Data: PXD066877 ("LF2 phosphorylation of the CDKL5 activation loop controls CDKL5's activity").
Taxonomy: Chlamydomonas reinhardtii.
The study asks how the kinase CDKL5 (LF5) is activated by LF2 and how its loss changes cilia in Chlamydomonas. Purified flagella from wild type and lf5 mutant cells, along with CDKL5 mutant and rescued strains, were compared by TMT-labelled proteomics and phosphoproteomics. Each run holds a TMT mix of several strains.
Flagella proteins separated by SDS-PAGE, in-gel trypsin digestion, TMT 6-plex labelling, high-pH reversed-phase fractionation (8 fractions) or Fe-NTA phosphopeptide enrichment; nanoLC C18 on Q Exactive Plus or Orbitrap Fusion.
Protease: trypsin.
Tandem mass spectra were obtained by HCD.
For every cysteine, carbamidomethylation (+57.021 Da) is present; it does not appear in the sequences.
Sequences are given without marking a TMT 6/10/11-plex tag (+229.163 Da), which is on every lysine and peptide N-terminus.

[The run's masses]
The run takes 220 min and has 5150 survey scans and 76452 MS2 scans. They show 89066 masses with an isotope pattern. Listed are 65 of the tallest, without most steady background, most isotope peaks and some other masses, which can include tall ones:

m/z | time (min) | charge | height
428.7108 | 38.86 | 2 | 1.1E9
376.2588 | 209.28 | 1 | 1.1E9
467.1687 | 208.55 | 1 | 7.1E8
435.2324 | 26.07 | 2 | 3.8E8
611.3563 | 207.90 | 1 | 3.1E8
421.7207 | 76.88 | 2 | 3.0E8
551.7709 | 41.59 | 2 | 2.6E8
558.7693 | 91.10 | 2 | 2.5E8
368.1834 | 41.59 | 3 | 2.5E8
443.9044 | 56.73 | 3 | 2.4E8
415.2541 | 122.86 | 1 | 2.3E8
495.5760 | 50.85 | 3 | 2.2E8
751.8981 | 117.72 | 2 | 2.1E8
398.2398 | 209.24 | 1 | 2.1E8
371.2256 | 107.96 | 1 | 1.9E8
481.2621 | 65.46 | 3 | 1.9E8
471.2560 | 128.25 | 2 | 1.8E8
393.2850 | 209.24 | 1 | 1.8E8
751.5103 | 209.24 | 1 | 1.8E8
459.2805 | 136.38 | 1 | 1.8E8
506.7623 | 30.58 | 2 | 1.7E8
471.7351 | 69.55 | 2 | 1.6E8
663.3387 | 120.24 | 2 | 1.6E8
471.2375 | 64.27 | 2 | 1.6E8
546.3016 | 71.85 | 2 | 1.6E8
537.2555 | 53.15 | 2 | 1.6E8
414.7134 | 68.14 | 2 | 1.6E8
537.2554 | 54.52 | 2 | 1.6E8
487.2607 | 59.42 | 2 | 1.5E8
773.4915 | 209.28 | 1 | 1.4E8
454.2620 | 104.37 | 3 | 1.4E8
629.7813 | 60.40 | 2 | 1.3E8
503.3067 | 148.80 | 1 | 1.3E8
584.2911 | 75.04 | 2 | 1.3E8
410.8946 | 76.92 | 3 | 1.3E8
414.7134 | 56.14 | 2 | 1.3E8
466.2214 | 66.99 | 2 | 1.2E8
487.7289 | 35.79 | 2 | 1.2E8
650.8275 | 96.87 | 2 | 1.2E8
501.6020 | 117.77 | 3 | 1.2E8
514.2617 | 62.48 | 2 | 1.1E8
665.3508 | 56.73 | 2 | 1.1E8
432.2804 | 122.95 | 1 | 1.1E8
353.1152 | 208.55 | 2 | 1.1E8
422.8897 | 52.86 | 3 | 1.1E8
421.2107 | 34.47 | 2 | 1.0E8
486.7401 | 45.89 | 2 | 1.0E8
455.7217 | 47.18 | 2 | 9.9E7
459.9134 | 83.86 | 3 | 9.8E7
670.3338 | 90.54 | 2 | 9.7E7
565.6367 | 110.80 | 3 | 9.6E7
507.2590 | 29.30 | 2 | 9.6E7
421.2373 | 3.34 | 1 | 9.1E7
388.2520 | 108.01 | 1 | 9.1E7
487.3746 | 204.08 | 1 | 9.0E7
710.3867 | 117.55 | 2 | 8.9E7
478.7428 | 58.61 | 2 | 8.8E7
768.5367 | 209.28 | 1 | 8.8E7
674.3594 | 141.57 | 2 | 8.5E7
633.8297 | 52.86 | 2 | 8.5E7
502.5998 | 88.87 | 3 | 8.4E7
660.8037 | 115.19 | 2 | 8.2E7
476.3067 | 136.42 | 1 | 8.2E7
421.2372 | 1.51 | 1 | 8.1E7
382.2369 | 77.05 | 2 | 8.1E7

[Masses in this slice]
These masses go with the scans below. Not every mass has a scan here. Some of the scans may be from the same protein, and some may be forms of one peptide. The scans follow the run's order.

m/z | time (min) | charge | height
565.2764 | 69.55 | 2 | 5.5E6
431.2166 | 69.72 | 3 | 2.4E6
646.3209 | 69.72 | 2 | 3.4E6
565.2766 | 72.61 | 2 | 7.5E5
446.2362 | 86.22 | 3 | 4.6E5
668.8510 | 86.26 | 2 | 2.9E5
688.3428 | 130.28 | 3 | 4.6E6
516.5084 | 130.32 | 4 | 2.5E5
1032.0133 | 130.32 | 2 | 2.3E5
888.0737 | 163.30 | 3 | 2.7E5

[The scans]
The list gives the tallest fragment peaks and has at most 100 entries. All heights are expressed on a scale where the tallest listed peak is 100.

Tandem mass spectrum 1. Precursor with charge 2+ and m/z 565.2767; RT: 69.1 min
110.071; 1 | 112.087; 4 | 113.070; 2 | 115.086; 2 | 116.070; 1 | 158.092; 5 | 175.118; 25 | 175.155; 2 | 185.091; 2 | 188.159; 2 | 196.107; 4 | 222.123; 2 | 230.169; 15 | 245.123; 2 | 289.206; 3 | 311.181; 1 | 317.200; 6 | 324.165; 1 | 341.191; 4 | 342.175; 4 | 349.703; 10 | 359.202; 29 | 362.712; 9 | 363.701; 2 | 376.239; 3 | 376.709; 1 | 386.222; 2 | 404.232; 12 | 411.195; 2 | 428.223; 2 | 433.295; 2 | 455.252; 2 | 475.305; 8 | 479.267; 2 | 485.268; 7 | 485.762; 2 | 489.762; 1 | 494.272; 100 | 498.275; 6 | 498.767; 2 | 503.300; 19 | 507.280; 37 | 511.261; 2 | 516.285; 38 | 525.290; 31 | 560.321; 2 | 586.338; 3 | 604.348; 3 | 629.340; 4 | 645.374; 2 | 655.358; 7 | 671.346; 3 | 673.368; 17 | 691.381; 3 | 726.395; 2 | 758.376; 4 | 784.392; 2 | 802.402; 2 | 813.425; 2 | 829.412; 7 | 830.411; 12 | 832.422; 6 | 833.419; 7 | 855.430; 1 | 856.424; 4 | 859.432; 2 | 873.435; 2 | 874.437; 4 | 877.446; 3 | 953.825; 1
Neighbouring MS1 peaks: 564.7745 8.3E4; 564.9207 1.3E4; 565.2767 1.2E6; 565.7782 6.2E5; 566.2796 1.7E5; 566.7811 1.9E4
What each peak is: 175.118: y1+ +R, 359.202: y3+ +PS, 317.200: b1+ +S, 404.232: b2+ +S, 503.300: b3+ +V, 604.348: b4+ +T, 158.092: y1-NH3+, 245.123: y2-NH3+, 341.191: y3-H2O+, 342.175: y3-NH3+, 428.223: y4-H3PO4+, 386.222: b2-H2O+, 586.338: b4-H2O+, 673.368: b5-H3PO4+, 289.206: a1+, 376.239: a2+, 475.305: a3+, 516.285: precursor-H3PO4++, 112.087: immonium R-NH3, 230.169: tag ion
Candidate: SSVTS(ph)PSR - almost certain

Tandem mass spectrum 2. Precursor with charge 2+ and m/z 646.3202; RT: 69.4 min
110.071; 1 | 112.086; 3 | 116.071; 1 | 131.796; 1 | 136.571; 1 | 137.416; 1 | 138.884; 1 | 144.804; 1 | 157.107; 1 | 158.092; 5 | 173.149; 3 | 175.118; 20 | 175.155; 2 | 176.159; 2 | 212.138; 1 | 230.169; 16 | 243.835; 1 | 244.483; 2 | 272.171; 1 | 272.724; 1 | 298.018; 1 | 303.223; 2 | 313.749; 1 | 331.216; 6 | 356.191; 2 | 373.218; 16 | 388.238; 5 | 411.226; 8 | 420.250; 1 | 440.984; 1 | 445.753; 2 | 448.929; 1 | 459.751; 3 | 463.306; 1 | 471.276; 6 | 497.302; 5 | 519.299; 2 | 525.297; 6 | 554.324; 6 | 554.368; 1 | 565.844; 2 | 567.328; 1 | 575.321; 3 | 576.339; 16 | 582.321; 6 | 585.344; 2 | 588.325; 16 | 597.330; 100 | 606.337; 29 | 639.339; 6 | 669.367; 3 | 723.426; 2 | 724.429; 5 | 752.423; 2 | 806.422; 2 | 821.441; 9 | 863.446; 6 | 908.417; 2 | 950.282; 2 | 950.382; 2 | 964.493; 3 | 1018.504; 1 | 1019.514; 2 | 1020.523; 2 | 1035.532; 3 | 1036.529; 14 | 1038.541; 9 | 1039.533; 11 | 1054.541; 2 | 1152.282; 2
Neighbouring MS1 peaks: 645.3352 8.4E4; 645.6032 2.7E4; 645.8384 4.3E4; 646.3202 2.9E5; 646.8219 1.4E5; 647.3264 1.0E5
What each peak is: 175.118: y1+ +R, 373.218: y3+ +PT, 331.216: b1+ +T, 388.238: b2+ +G, 525.297: b3+ +H, 582.321: b4+ +G, 639.339: b5+ +G, 752.423: b6+ +L, 157.107: y1-H2O+, 158.092: y1-NH3+, 356.191: y3-NH3+, 669.367: y7-H3PO4+, 806.422: y8-H3PO4+, 863.446: y9-H3PO4+, 821.441: b7-H3PO4+, 411.226: b7-H3PO4++, 459.751: b8-H3PO4++, 303.223: a1+, 497.302: a3+, 554.324: a4+, 724.429: a6+, 597.330: precursor-H3PO4++, 110.071: immonium H, 112.086: immonium R-NH3, 230.169: tag ion
Candidate: TGHGGLS(ph)PTR - almost certain

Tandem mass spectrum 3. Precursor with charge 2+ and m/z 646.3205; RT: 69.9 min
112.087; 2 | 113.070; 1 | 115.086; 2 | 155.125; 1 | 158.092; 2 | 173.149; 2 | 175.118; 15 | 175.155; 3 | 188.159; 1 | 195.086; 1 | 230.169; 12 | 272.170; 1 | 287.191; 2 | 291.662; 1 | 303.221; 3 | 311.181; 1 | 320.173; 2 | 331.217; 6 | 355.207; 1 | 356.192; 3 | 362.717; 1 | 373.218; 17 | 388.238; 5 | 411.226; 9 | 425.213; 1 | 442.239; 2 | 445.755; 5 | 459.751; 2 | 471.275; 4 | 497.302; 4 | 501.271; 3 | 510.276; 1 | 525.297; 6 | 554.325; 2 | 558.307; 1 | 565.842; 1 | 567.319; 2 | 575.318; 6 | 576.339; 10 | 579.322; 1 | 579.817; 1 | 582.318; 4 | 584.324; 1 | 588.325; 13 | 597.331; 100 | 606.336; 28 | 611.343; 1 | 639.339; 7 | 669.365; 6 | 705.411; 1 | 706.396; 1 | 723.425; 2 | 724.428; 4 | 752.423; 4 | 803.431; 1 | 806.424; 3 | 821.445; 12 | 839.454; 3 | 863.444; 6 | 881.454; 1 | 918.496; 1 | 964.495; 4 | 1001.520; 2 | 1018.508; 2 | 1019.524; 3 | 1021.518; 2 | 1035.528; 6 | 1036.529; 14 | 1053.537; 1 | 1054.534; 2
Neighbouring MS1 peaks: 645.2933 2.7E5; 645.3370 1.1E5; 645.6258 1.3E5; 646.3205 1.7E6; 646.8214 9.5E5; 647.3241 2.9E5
The same precursor as scan 2. Shared peaks include scan 2's b1+, b2+, b3+, b4+, b5+, b6+, y1+ and y3+.
What each peak is: 175.118: y1+ +R, 373.218: y3+ +PT, 331.217: b1+ +T, 388.238: b2+ +G, 525.297: b3+ +H, 582.318: b4+ +G, 639.339: b5+ +G, 320.173: b5++, 752.423: b6+ +L, 158.092: y1-NH3+, 355.207: y3-H2O+, 356.192: y3-NH3+, 442.239: y4-H3PO4+, 669.365: y7-H3PO4+, 806.424: y8-H3PO4+, 863.444: y9-H3PO4+, 821.445: b7-H3PO4+, 411.226: b7-H3PO4++, 918.496: b8-H3PO4+, 459.751: b8-H3PO4++, 510.276: b9-H3PO4++, 303.221: a1+, 497.302: a3+, 554.325: a4+, 611.343: a5+, 724.428: a6+, 597.331: precursor-H3PO4++, 195.086: int. GH, 112.087: immonium R-NH3, 230.169: tag ion
Candidate: TGHGGLS(ph)PTR - almost certain

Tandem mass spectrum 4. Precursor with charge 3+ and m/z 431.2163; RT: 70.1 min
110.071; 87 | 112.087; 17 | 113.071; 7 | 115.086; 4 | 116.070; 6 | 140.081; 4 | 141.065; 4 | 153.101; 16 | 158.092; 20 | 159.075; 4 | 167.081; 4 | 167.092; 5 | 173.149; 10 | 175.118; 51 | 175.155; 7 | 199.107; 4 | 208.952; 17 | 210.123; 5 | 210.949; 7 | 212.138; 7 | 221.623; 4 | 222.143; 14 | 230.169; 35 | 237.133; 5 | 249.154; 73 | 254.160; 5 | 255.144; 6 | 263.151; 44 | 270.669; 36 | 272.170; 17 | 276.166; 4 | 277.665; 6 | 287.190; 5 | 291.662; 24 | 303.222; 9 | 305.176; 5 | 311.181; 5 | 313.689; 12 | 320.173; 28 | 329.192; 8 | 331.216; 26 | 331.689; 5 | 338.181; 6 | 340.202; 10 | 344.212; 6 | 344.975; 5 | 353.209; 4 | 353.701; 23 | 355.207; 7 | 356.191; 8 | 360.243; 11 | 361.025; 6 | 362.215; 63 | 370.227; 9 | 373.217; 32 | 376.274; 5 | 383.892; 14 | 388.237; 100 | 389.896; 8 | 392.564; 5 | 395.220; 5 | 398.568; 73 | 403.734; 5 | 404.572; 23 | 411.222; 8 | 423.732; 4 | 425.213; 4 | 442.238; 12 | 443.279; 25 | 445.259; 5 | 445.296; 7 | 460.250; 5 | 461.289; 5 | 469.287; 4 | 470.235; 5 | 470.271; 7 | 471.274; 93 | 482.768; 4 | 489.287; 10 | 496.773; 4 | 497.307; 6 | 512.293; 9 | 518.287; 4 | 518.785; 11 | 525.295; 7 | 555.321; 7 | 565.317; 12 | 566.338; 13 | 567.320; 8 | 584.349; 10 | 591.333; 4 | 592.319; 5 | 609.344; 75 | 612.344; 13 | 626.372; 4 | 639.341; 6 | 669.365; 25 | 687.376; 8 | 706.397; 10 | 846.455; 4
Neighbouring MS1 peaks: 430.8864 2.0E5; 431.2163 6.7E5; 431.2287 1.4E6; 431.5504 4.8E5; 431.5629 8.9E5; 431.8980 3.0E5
Same neutral mass as scan 3, in a different charge state and at about the same time. Shared peaks include scan 3's b1+, b2+, b3+, b5+, b5++, y1+ and y3+.
What each peak is: 175.118: y1+ +R, 276.166: y2+ +T, 373.217: y3+ +P, 331.216: b1+ +T, 388.237: b2+ +G, 525.295: b3+ +H, 263.151: b3++, 291.662: b4++ +G, 639.341: b5+ +G, 320.173: b5++, 158.092: y1-NH3+, 355.207: y3-H2O+, 356.191: y3-NH3+, 442.238: y4-H3PO4+, 221.623: y4-H3PO4++, 555.321: y5-H3PO4+, 612.344: y6-H3PO4+, 669.365: y7-H3PO4+, 370.227: b2-H2O+, 411.222: b7-H3PO4++, 303.222: a1+, 360.243: a2+, 425.213: precursor-H2O+++, 110.071: immonium H, 112.087: immonium R-NH3, 230.169: tag ion
Candidate: TGHGGLS(ph)PTR - almost certain

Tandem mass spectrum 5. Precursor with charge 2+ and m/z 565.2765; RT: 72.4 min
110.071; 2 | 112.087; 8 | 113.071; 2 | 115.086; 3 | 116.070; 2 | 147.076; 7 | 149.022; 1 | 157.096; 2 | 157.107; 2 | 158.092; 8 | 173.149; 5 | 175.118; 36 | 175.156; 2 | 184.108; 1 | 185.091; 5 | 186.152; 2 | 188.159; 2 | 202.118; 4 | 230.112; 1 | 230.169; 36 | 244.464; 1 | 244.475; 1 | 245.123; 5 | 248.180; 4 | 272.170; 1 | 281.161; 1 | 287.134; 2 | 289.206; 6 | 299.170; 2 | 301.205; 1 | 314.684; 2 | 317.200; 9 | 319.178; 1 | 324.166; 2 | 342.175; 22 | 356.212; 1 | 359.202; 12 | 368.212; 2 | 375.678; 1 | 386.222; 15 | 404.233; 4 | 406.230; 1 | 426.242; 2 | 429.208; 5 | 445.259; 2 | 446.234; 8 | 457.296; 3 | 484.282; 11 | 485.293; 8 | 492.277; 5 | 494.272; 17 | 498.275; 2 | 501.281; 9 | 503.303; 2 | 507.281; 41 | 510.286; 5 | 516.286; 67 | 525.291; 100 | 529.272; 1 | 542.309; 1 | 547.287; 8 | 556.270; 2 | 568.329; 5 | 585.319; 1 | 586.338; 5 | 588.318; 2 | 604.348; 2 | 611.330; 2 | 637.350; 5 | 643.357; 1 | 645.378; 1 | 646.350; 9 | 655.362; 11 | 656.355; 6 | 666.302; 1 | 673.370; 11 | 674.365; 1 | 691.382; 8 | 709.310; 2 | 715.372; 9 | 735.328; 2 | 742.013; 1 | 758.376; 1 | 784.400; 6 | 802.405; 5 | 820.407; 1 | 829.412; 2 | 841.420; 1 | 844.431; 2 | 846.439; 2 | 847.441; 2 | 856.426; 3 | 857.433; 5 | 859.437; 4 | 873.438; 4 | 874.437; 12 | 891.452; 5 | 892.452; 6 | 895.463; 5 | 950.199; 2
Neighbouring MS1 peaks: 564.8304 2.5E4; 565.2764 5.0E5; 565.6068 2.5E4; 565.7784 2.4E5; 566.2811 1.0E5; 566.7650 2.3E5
Same precursor as scan 1, but 3 min later. A modification may sit on another residue here, which would move the fragments between the two sites. Recurring here: that scan's b1+, y1+ and y3+.
What each peak is: 175.118: y1+ +R, 359.202: y3+ +PS, 446.234: y4+ +S, 547.287: y5+ +T, 646.350: y6+ +V, 317.200: b1+ +S, 157.107: y1-H2O+, 158.092: y1-NH3+, 245.123: y2-NH3+, 342.175: y3-NH3+, 429.208: y4-NH3+, 529.272: y5-H2O+, 715.372: y7-H3PO4+, 386.222: b2-H3PO4+, 485.293: b3-H3PO4+, 586.338: b4-H3PO4+, 666.302: b4-H2O+, 673.370: b5-H3PO4+, 289.206: a1+, 516.286: precursor-H3PO4++, 556.270: precursor-H2O++, 112.087: immonium R-NH3, 230.169: tag ion
Candidate: SS(ph)VTSPSR - highly likely

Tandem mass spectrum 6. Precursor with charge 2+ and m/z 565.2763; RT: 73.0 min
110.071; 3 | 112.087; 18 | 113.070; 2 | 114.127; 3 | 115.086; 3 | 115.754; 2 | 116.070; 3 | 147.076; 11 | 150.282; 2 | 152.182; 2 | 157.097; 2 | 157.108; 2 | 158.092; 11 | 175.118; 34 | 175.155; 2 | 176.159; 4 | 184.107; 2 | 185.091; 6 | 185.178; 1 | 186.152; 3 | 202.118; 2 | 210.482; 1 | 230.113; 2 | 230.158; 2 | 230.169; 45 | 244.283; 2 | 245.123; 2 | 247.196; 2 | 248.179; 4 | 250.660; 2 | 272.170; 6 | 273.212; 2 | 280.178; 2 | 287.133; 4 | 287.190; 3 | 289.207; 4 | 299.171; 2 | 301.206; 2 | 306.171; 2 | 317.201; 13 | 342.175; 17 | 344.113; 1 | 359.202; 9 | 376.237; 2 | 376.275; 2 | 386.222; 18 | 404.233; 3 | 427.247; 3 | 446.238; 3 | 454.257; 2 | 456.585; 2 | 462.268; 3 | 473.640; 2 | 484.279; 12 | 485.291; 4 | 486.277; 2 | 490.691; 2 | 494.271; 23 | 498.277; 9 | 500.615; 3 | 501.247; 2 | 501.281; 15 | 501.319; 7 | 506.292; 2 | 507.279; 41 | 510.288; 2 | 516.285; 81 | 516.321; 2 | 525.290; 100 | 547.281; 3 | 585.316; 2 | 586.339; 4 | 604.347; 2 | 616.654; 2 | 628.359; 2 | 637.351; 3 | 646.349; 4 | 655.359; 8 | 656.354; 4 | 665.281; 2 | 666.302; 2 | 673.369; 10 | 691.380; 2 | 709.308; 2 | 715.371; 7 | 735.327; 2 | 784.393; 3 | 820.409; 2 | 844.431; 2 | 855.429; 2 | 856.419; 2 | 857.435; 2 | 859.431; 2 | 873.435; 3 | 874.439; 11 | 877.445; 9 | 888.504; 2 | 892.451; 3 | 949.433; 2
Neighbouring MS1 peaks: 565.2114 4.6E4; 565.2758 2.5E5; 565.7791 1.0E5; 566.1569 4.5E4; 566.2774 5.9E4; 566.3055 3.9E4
Same precursor as scan 5. Recurring here: that scan's b1+, y1+, y3+, y4+, y5+ and y6+.
What each peak is: 175.118: y1+ +R, 359.202: y3+ +PS, 446.238: y4+ +S, 547.281: y5+ +T, 646.349: y6+ +V, 317.201: b1+ +S, 157.108: y1-H2O+, 158.092: y1-NH3+, 245.123: y2-NH3+, 342.175: y3-NH3+, 715.371: y7-H3PO4+, 386.222: b2-H3PO4+, 485.291: b3-H3PO4+, 586.339: b4-H3PO4+, 666.302: b4-H2O+, 673.369: b5-H3PO4+, 289.207: a1+, 516.285: precursor-H3PO4++, 112.087: immonium R-NH3, 230.169: tag ion
Candidate: SS(ph)VTSPSR - almost certain

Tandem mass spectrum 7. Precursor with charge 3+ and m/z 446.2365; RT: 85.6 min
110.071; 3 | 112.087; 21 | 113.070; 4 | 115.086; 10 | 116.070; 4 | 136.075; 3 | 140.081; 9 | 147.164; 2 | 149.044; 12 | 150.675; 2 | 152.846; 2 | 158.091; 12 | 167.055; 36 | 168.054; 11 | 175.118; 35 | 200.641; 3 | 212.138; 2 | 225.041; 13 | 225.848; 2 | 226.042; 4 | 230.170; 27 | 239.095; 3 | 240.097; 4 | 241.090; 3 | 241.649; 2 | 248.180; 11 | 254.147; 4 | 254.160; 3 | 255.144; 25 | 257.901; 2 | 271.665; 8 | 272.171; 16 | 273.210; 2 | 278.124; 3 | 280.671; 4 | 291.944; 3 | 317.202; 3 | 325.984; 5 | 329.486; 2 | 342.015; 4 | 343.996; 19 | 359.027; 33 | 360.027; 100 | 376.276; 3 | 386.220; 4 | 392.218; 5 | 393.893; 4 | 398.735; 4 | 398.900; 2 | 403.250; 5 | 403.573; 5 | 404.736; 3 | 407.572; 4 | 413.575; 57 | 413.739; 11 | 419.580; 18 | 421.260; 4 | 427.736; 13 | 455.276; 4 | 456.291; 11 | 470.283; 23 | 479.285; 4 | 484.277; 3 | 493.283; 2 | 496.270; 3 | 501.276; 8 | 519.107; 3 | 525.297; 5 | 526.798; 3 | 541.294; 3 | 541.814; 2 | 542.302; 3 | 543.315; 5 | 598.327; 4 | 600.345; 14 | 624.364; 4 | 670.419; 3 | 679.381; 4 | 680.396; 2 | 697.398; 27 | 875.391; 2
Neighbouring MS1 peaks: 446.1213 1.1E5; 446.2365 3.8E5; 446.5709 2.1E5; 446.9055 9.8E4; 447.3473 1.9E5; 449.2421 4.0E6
What each peak is: 175.118: y1+ +R, 272.171: y2+ +P, 456.291: y4+ +AL, 543.315: y5+ +S, 600.345: y6+ +G, 697.398: y7+ +P, 317.202: b1+ +S, 158.091: y1-NH3+, 254.160: y2-H2O+, 255.144: y2-NH3+, 679.381: y7-H2O+, 386.220: b2-H3PO4+, 271.665: b3-H3PO4++, 392.218: b6-H3PO4++, 427.736: b7-H3PO4++, 484.277: b8-H3PO4++, 413.575: precursor-H3PO4+++, 112.087: immonium R-NH3, 230.170: tag ion
Candidate: SS(ph)RPGSALPR - highly likely; or S(ph)SRPGSALPR - less likely
Localization is not certain.

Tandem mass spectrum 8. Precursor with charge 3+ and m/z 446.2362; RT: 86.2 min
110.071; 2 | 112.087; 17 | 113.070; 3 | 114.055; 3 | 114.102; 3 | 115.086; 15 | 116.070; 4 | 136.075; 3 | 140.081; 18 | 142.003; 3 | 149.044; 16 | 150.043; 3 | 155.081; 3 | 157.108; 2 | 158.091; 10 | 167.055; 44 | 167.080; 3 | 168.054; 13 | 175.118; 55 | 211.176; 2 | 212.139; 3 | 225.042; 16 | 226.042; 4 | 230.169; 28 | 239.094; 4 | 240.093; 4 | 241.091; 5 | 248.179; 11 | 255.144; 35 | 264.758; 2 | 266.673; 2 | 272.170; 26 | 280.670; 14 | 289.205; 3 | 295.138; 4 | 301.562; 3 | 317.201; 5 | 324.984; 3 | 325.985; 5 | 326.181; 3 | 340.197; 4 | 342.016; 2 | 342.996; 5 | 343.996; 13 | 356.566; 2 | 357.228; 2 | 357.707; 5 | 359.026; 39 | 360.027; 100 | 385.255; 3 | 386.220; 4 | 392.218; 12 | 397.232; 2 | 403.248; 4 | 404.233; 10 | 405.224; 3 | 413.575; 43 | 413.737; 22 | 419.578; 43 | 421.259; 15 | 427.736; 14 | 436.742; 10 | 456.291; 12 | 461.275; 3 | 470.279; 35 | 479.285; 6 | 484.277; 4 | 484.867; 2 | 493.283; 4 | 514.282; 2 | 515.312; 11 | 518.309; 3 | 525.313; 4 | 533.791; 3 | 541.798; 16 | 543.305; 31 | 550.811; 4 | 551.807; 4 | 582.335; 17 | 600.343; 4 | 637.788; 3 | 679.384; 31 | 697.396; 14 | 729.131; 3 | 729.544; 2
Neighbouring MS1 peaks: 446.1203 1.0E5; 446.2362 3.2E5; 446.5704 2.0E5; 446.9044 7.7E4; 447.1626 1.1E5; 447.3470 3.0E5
Same precursor as scan 7. A modification may sit on another residue here, which would move the fragments between the two sites. The peaks in common include scan 7's b1+, y1+, y2+ and y4+.
What each peak is: 175.118: y1+ +R, 272.170: y2+ +P, 385.255: y3+ +L, 456.291: y4+ +A, 317.201: b1+ +S, 404.233: b2+ +S, 280.670: b3++ +R, 357.707: b5++ +PG, 157.108: y1-H2O+, 158.091: y1-NH3+, 255.144: y2-NH3+, 525.313: y5-H3PO4+, 582.335: y6-H3PO4+, 679.384: y7-H3PO4+, 340.197: y7-H3PO4++, 386.220: b2-H2O+, 543.305: b3-NH3+, 392.218: b6-H3PO4++, 427.736: b7-H3PO4++, 484.277: b8-H3PO4++, 289.205: a1+, 413.575: precursor-H3PO4+++, 112.087: immonium R-NH3, 230.169: tag ion
Candidate: SSRPGS(ph)ALPR - almost certain

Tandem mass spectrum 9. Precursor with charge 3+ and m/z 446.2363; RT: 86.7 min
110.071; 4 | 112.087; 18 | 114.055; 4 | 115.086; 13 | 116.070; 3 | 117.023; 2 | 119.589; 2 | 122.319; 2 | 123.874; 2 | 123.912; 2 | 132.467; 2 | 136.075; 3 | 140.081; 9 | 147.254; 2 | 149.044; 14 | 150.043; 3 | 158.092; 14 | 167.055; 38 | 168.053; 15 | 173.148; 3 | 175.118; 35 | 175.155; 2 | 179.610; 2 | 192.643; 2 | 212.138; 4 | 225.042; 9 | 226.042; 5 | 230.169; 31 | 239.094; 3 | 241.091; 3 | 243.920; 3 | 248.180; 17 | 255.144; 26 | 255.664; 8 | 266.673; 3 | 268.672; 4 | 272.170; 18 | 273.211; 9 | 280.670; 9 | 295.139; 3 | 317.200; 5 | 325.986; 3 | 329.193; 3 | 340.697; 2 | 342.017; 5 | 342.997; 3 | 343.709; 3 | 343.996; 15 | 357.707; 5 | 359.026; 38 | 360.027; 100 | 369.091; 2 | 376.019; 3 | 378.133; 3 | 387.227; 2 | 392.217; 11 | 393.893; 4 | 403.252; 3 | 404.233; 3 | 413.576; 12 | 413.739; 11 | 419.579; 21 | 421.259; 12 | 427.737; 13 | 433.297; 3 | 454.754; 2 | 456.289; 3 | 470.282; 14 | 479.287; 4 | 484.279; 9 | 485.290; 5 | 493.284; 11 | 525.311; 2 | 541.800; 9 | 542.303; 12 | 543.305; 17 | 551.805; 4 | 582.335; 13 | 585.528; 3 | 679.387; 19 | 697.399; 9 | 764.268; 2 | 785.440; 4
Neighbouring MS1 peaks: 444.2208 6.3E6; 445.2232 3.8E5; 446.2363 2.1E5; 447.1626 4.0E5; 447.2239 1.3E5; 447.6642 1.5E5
Same precursor as scan 8. Recurring here: that scan's b1+, b2+, b3++, b5++, y1+, y2+ and y4+.
What each peak is: 175.118: y1+ +R, 272.170: y2+ +P, 456.289: y4+ +AL, 317.200: b1+ +S, 404.233: b2+ +S, 280.670: b3++ +R, 329.193: b4++ +P, 357.707: b5++ +G, 158.092: y1-NH3+, 255.144: y2-NH3+, 525.311: y5-H3PO4+, 582.335: y6-H3PO4+, 679.387: y7-H3PO4+, 543.305: b3-NH3+, 392.217: b6-H3PO4++, 427.737: b7-H3PO4++, 484.279: b8-H3PO4++, 413.576: precursor-H3PO4+++, 112.087: immonium R-NH3, 230.169: tag ion
Candidate: SSRPGS(ph)ALPR - almost certain

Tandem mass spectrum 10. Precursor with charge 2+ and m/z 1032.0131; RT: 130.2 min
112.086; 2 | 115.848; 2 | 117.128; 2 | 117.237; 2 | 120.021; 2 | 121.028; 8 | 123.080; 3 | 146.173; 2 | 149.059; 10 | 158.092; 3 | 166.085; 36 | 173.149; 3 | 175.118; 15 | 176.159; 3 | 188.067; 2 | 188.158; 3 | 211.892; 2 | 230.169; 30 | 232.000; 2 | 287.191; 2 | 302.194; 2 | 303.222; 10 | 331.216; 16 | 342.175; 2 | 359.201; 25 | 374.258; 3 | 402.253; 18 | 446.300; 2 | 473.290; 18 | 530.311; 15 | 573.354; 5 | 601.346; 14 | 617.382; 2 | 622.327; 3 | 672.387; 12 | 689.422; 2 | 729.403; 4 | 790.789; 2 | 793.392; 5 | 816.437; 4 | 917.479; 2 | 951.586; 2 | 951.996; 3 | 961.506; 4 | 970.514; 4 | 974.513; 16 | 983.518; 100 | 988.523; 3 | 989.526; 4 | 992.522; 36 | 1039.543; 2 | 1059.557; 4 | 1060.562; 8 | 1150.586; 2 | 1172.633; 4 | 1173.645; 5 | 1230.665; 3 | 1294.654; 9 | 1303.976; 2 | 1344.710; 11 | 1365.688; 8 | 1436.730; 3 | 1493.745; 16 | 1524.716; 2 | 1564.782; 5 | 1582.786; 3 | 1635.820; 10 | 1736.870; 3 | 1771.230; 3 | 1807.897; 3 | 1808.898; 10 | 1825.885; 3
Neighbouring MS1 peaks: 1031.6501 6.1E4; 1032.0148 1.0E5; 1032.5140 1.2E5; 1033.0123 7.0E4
What each peak is: 175.118: y1+ +R, 359.201: y3+ +PS, 331.216: b1+ +T, 402.253: b2+ +A, 473.290: b3+ +A, 530.311: b4+ +G, 601.346: b5+ +A, 672.387: b6+ +A, 729.403: b7+ +G, 816.437: b8+ +S, 917.479: b9+ +T, 988.523: b10+ +A, 1059.557: b11+ +A, 1172.633: b12+ +I, 158.092: y1-NH3+, 342.175: y3-NH3+, 622.327: y6-H3PO4+, 793.392: y9-H3PO4+, 970.514: b10-H2O+, 303.222: a1+, 374.258: a2+, 573.354: a5+, 112.086: immonium R-NH3, 230.169: tag ion, 1173.645: b12+ 13C
Candidate: TAAGAAGSTAAIGGGPPS(ph)PSR - almost certain

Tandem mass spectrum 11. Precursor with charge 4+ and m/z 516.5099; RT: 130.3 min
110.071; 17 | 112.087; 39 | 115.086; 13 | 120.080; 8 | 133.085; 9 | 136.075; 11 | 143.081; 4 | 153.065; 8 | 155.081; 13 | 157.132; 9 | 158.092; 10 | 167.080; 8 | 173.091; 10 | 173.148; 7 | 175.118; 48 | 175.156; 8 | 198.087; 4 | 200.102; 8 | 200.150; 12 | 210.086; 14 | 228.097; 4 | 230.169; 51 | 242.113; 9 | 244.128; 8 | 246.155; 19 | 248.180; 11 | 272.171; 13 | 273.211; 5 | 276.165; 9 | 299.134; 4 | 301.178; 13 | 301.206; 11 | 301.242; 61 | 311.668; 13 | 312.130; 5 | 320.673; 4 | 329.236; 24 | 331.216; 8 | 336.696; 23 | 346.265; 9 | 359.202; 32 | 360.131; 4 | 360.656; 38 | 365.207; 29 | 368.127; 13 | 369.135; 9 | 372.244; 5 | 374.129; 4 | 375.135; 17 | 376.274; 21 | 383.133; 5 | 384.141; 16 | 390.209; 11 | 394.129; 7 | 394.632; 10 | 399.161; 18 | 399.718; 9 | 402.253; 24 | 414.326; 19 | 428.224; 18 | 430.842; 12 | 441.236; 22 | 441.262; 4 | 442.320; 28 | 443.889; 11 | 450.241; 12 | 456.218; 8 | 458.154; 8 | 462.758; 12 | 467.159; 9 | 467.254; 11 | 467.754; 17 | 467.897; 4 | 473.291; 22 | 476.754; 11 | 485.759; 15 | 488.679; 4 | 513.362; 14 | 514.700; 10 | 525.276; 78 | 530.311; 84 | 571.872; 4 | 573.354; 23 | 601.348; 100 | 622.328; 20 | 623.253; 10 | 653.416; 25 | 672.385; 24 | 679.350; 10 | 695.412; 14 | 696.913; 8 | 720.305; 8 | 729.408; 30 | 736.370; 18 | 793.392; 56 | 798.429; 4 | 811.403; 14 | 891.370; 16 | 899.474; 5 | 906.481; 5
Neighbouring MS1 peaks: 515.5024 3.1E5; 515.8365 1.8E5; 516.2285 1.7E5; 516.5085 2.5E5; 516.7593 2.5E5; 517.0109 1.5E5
The same neutral mass as scan 10, at another charge and at about the same time. Shared peaks include scan 10's b2+, b3+, b4+, b5+, b6+, b7+, y1+ and y3+.
What each peak is: 175.118: y1+ +R, 359.202: y3+ +PS, 623.253: y5+ +PS(ph), 312.130: y5++, 720.305: y6+ +P, 360.656: y6++, 891.370: y9+ +GGG, 331.216: b1+ +T, 402.253: b2+ +A, 473.291: b3+ +A, 530.311: b4+ +G, 601.348: b5+ +A, 672.385: b6+ +A, 729.408: b7+ +G, 158.092: y1-NH3+, 428.224: y4-H3PO4+, 525.276: y5-H3PO4+, 622.328: y6-H3PO4+, 311.668: y6-H3PO4++, 679.350: y7-H3PO4+, 736.370: y8-H3PO4+, 793.392: y9-H3PO4+, 906.481: y10-H3PO4+, 798.429: b8-H2O+, 899.474: b9-H2O+, 573.354: a5+, 115.086: int. AA-CO, 143.081: int. AA, 155.081: int. GP, 173.091: int. TA, 200.102: int. AAG, 244.128: int. TAA, 112.087: immonium R-NH3, 230.169: tag ion
Candidate: TAAGAAGSTAAIGGGPPS(ph)PSR - highly likely

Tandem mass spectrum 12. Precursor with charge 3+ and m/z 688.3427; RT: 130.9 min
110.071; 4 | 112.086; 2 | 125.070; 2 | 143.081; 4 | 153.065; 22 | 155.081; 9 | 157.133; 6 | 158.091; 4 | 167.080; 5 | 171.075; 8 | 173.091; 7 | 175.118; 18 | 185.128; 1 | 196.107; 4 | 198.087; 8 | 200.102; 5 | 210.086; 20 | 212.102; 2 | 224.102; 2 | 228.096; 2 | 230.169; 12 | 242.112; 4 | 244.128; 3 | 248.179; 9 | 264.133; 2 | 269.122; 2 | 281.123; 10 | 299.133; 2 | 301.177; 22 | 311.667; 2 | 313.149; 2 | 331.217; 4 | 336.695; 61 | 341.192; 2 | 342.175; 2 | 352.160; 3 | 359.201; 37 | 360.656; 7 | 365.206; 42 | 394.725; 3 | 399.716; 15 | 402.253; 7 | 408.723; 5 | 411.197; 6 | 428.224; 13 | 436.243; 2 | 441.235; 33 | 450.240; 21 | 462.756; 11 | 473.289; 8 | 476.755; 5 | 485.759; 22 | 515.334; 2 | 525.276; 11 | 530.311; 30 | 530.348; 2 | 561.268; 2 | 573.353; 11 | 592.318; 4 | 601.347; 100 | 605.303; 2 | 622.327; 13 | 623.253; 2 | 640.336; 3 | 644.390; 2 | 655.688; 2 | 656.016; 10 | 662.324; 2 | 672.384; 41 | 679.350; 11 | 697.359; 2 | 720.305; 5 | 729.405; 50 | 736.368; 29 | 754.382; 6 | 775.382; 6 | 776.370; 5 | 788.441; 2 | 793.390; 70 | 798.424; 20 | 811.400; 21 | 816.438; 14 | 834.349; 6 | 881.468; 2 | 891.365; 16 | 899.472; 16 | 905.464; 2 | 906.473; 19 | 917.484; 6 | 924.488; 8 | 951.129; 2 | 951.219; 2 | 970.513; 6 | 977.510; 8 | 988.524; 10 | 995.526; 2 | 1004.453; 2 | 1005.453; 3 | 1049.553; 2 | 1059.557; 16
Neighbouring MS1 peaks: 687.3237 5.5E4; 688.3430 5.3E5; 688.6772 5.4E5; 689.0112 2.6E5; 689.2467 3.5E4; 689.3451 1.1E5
The same neutral mass as scan 11, at another charge. Recurring here: that scan's b6+, b7+, y1+, y3+, y5+, y6+, y6++ and y9+.
What each peak is: 175.118: y1+ +R, 359.201: y3+ +PS, 623.253: y5+ +PS(ph), 720.305: y6+ +P, 360.656: y6++, 834.349: y8+ +GG, 891.365: y9+ +G, 1004.453: y10+ +I, 331.217: b1+ +T, 402.253: b2+ +A, 473.289: b3+ +A, 530.311: b4+ +G, 601.347: b5+ +A, 672.384: b6+ +A, 729.405: b7+ +G, 816.438: b8+ +S, 917.484: b9+ +T, 988.524: b10+ +A, 1059.557: b11+ +A, 158.091: y1-NH3+, 341.192: y3-H2O+, 342.175: y3-NH3+, 428.224: y4-H3PO4+, 525.276: y5-H3PO4+, 622.327: y6-H3PO4+, 311.667: y6-H3PO4++, 679.350: y7-H3PO4+, 736.368: y8-H3PO4+, 793.390: y9-H3PO4+, 906.473: y10-H3PO4+, 977.510: y11-H3PO4+, 798.424: b8-H2O+, 899.472: b9-H2O+, 970.513: b10-H2O+, 573.353: a5+, 644.390: a6+, 788.441: a8+, 143.081: int. AA, 155.081: int. GP, 157.133: int. AI-CO, 173.091: int. TA, 185.128: int. AI, 200.102: int. AAG, 212.102: int. GGP, 244.128: int. TAA, 269.122: int. GGGP, 112.086: immonium R-NH3, 230.169: tag ion
Candidate: TAAGAAGSTAAIGGGPPS(ph)PSR - almost certain

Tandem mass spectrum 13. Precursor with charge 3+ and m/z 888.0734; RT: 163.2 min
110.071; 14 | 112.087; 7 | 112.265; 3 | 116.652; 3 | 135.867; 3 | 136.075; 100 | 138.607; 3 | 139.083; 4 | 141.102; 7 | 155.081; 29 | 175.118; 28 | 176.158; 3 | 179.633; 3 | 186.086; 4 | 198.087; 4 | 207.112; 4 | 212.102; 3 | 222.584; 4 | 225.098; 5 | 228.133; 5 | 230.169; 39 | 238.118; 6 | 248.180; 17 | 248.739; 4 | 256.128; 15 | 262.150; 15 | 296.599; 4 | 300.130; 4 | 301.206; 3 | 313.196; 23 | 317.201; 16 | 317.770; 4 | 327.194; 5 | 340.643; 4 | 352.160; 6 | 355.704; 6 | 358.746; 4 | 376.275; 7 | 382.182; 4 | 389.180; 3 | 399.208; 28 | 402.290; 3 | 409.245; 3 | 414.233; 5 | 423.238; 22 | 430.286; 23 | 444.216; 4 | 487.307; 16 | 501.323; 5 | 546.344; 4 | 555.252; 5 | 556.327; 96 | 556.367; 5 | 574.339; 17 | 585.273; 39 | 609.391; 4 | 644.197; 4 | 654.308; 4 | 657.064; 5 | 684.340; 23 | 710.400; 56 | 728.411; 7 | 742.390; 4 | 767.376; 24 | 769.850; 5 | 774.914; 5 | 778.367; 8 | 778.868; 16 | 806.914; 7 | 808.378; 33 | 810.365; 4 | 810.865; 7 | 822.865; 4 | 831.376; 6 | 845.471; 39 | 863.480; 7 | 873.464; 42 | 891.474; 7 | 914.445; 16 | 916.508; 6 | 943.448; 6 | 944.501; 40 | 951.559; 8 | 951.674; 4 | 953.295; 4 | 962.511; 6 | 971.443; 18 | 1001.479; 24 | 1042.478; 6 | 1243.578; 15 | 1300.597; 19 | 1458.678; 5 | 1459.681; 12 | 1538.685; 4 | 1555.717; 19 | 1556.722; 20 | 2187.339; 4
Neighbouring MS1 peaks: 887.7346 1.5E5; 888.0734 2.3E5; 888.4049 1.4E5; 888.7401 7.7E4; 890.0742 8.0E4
What each peak is: 175.118: y1+ +R, 262.150: y2+ +S, 399.208: y3+ +H, 585.273: y5+ +GE, 684.340: y6+ +V, 831.376: y7+ +M(ox), 810.365: y16++, 317.201: b1+ +S, 430.286: b2+ +L, 487.307: b3+ +G, 654.308: b4+ +S(ph), 808.378: b6+ +PG, 971.443: b7+ +Y, 1042.478: b8+ +A, 382.182: y3-NH3+, 767.376: y7-CH4SO+, 914.445: y8-CH4SO+, 1001.479: y9-CH4SO+, 1243.578: y12-CH4SO+, 1300.597: y13-CH4SO+, 1555.717: y16-CH4SO+, 778.367: y16-CH4SO++, 556.327: b4-H3PO4+, 710.400: b6-H3PO4+, 873.464: b7-H3PO4+, 944.501: b8-H3PO4+, 402.290: a2+, 943.448: a7+, 155.081: int. PG, 186.086: int. GQ, 225.098: int. HS, 238.118: int. PGT-H2O, 256.128: int. PGT, 300.130: int. GGGQ, 389.180: int. PGYA, 110.071: immonium H, 112.087: immonium R-NH3, 136.075: immonium Y, 230.169: tag ion, 778.868: y16-CH4SO++ 13C, 810.865: y16++ 13C, 1556.722: y16-CH4SO+ 13C
Candidate: SLGS(ph)PGYAPGTGGGQSFM(ox)VGEHSR via the M+1 peak - almost certain

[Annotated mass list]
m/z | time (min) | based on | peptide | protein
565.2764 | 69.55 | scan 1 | SSVTS(ph)PSR | Uncharacterized protein (A0A2K3E7E5)
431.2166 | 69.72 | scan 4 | TGHGGLS(ph)PTR | Uncharacterized protein (A0A2K3E7E5)
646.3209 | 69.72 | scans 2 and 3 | TGHGGLS(ph)PTR | Uncharacterized protein (A0A2K3E7E5)
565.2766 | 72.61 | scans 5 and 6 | SS(ph)VTSPSR | Uncharacterized protein (A0A2K3E7E5)
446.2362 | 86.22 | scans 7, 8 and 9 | SSRPGS(ph)ALPR | Uncharacterized protein (A0A2K3E7E5)
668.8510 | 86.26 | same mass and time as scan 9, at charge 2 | SSRPGS(ph)ALPR | Uncharacterized protein (A0A2K3E7E5)
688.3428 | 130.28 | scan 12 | TAAGAAGSTAAIGGGPPS(ph)PSR | Uncharacterized protein (A0A2K3E7E5)
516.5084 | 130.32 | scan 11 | TAAGAAGSTAAIGGGPPS(ph)PSR | Uncharacterized protein (A0A2K3E7E5)
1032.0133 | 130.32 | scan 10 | TAAGAAGSTAAIGGGPPS(ph)PSR | Uncharacterized protein (A0A2K3E7E5)
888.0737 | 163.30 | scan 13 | SLGS(ph)PGYAPGTGGGQSFM(ox)VGEHSR via the M+1 peak | Uncharacterized protein (A0A2K3E7E5)

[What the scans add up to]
- Scans 1, 2, 3, 4, 5, 6, 7, 8, 9, 10, 11, 12 and 13: 5 peptides of Uncharacterized protein (CHLRE_01g040600v5, A0A2K3E7E5). These scans cover residues 994-1032, 1120-1129 and 1675-1698 of its 1794 residues.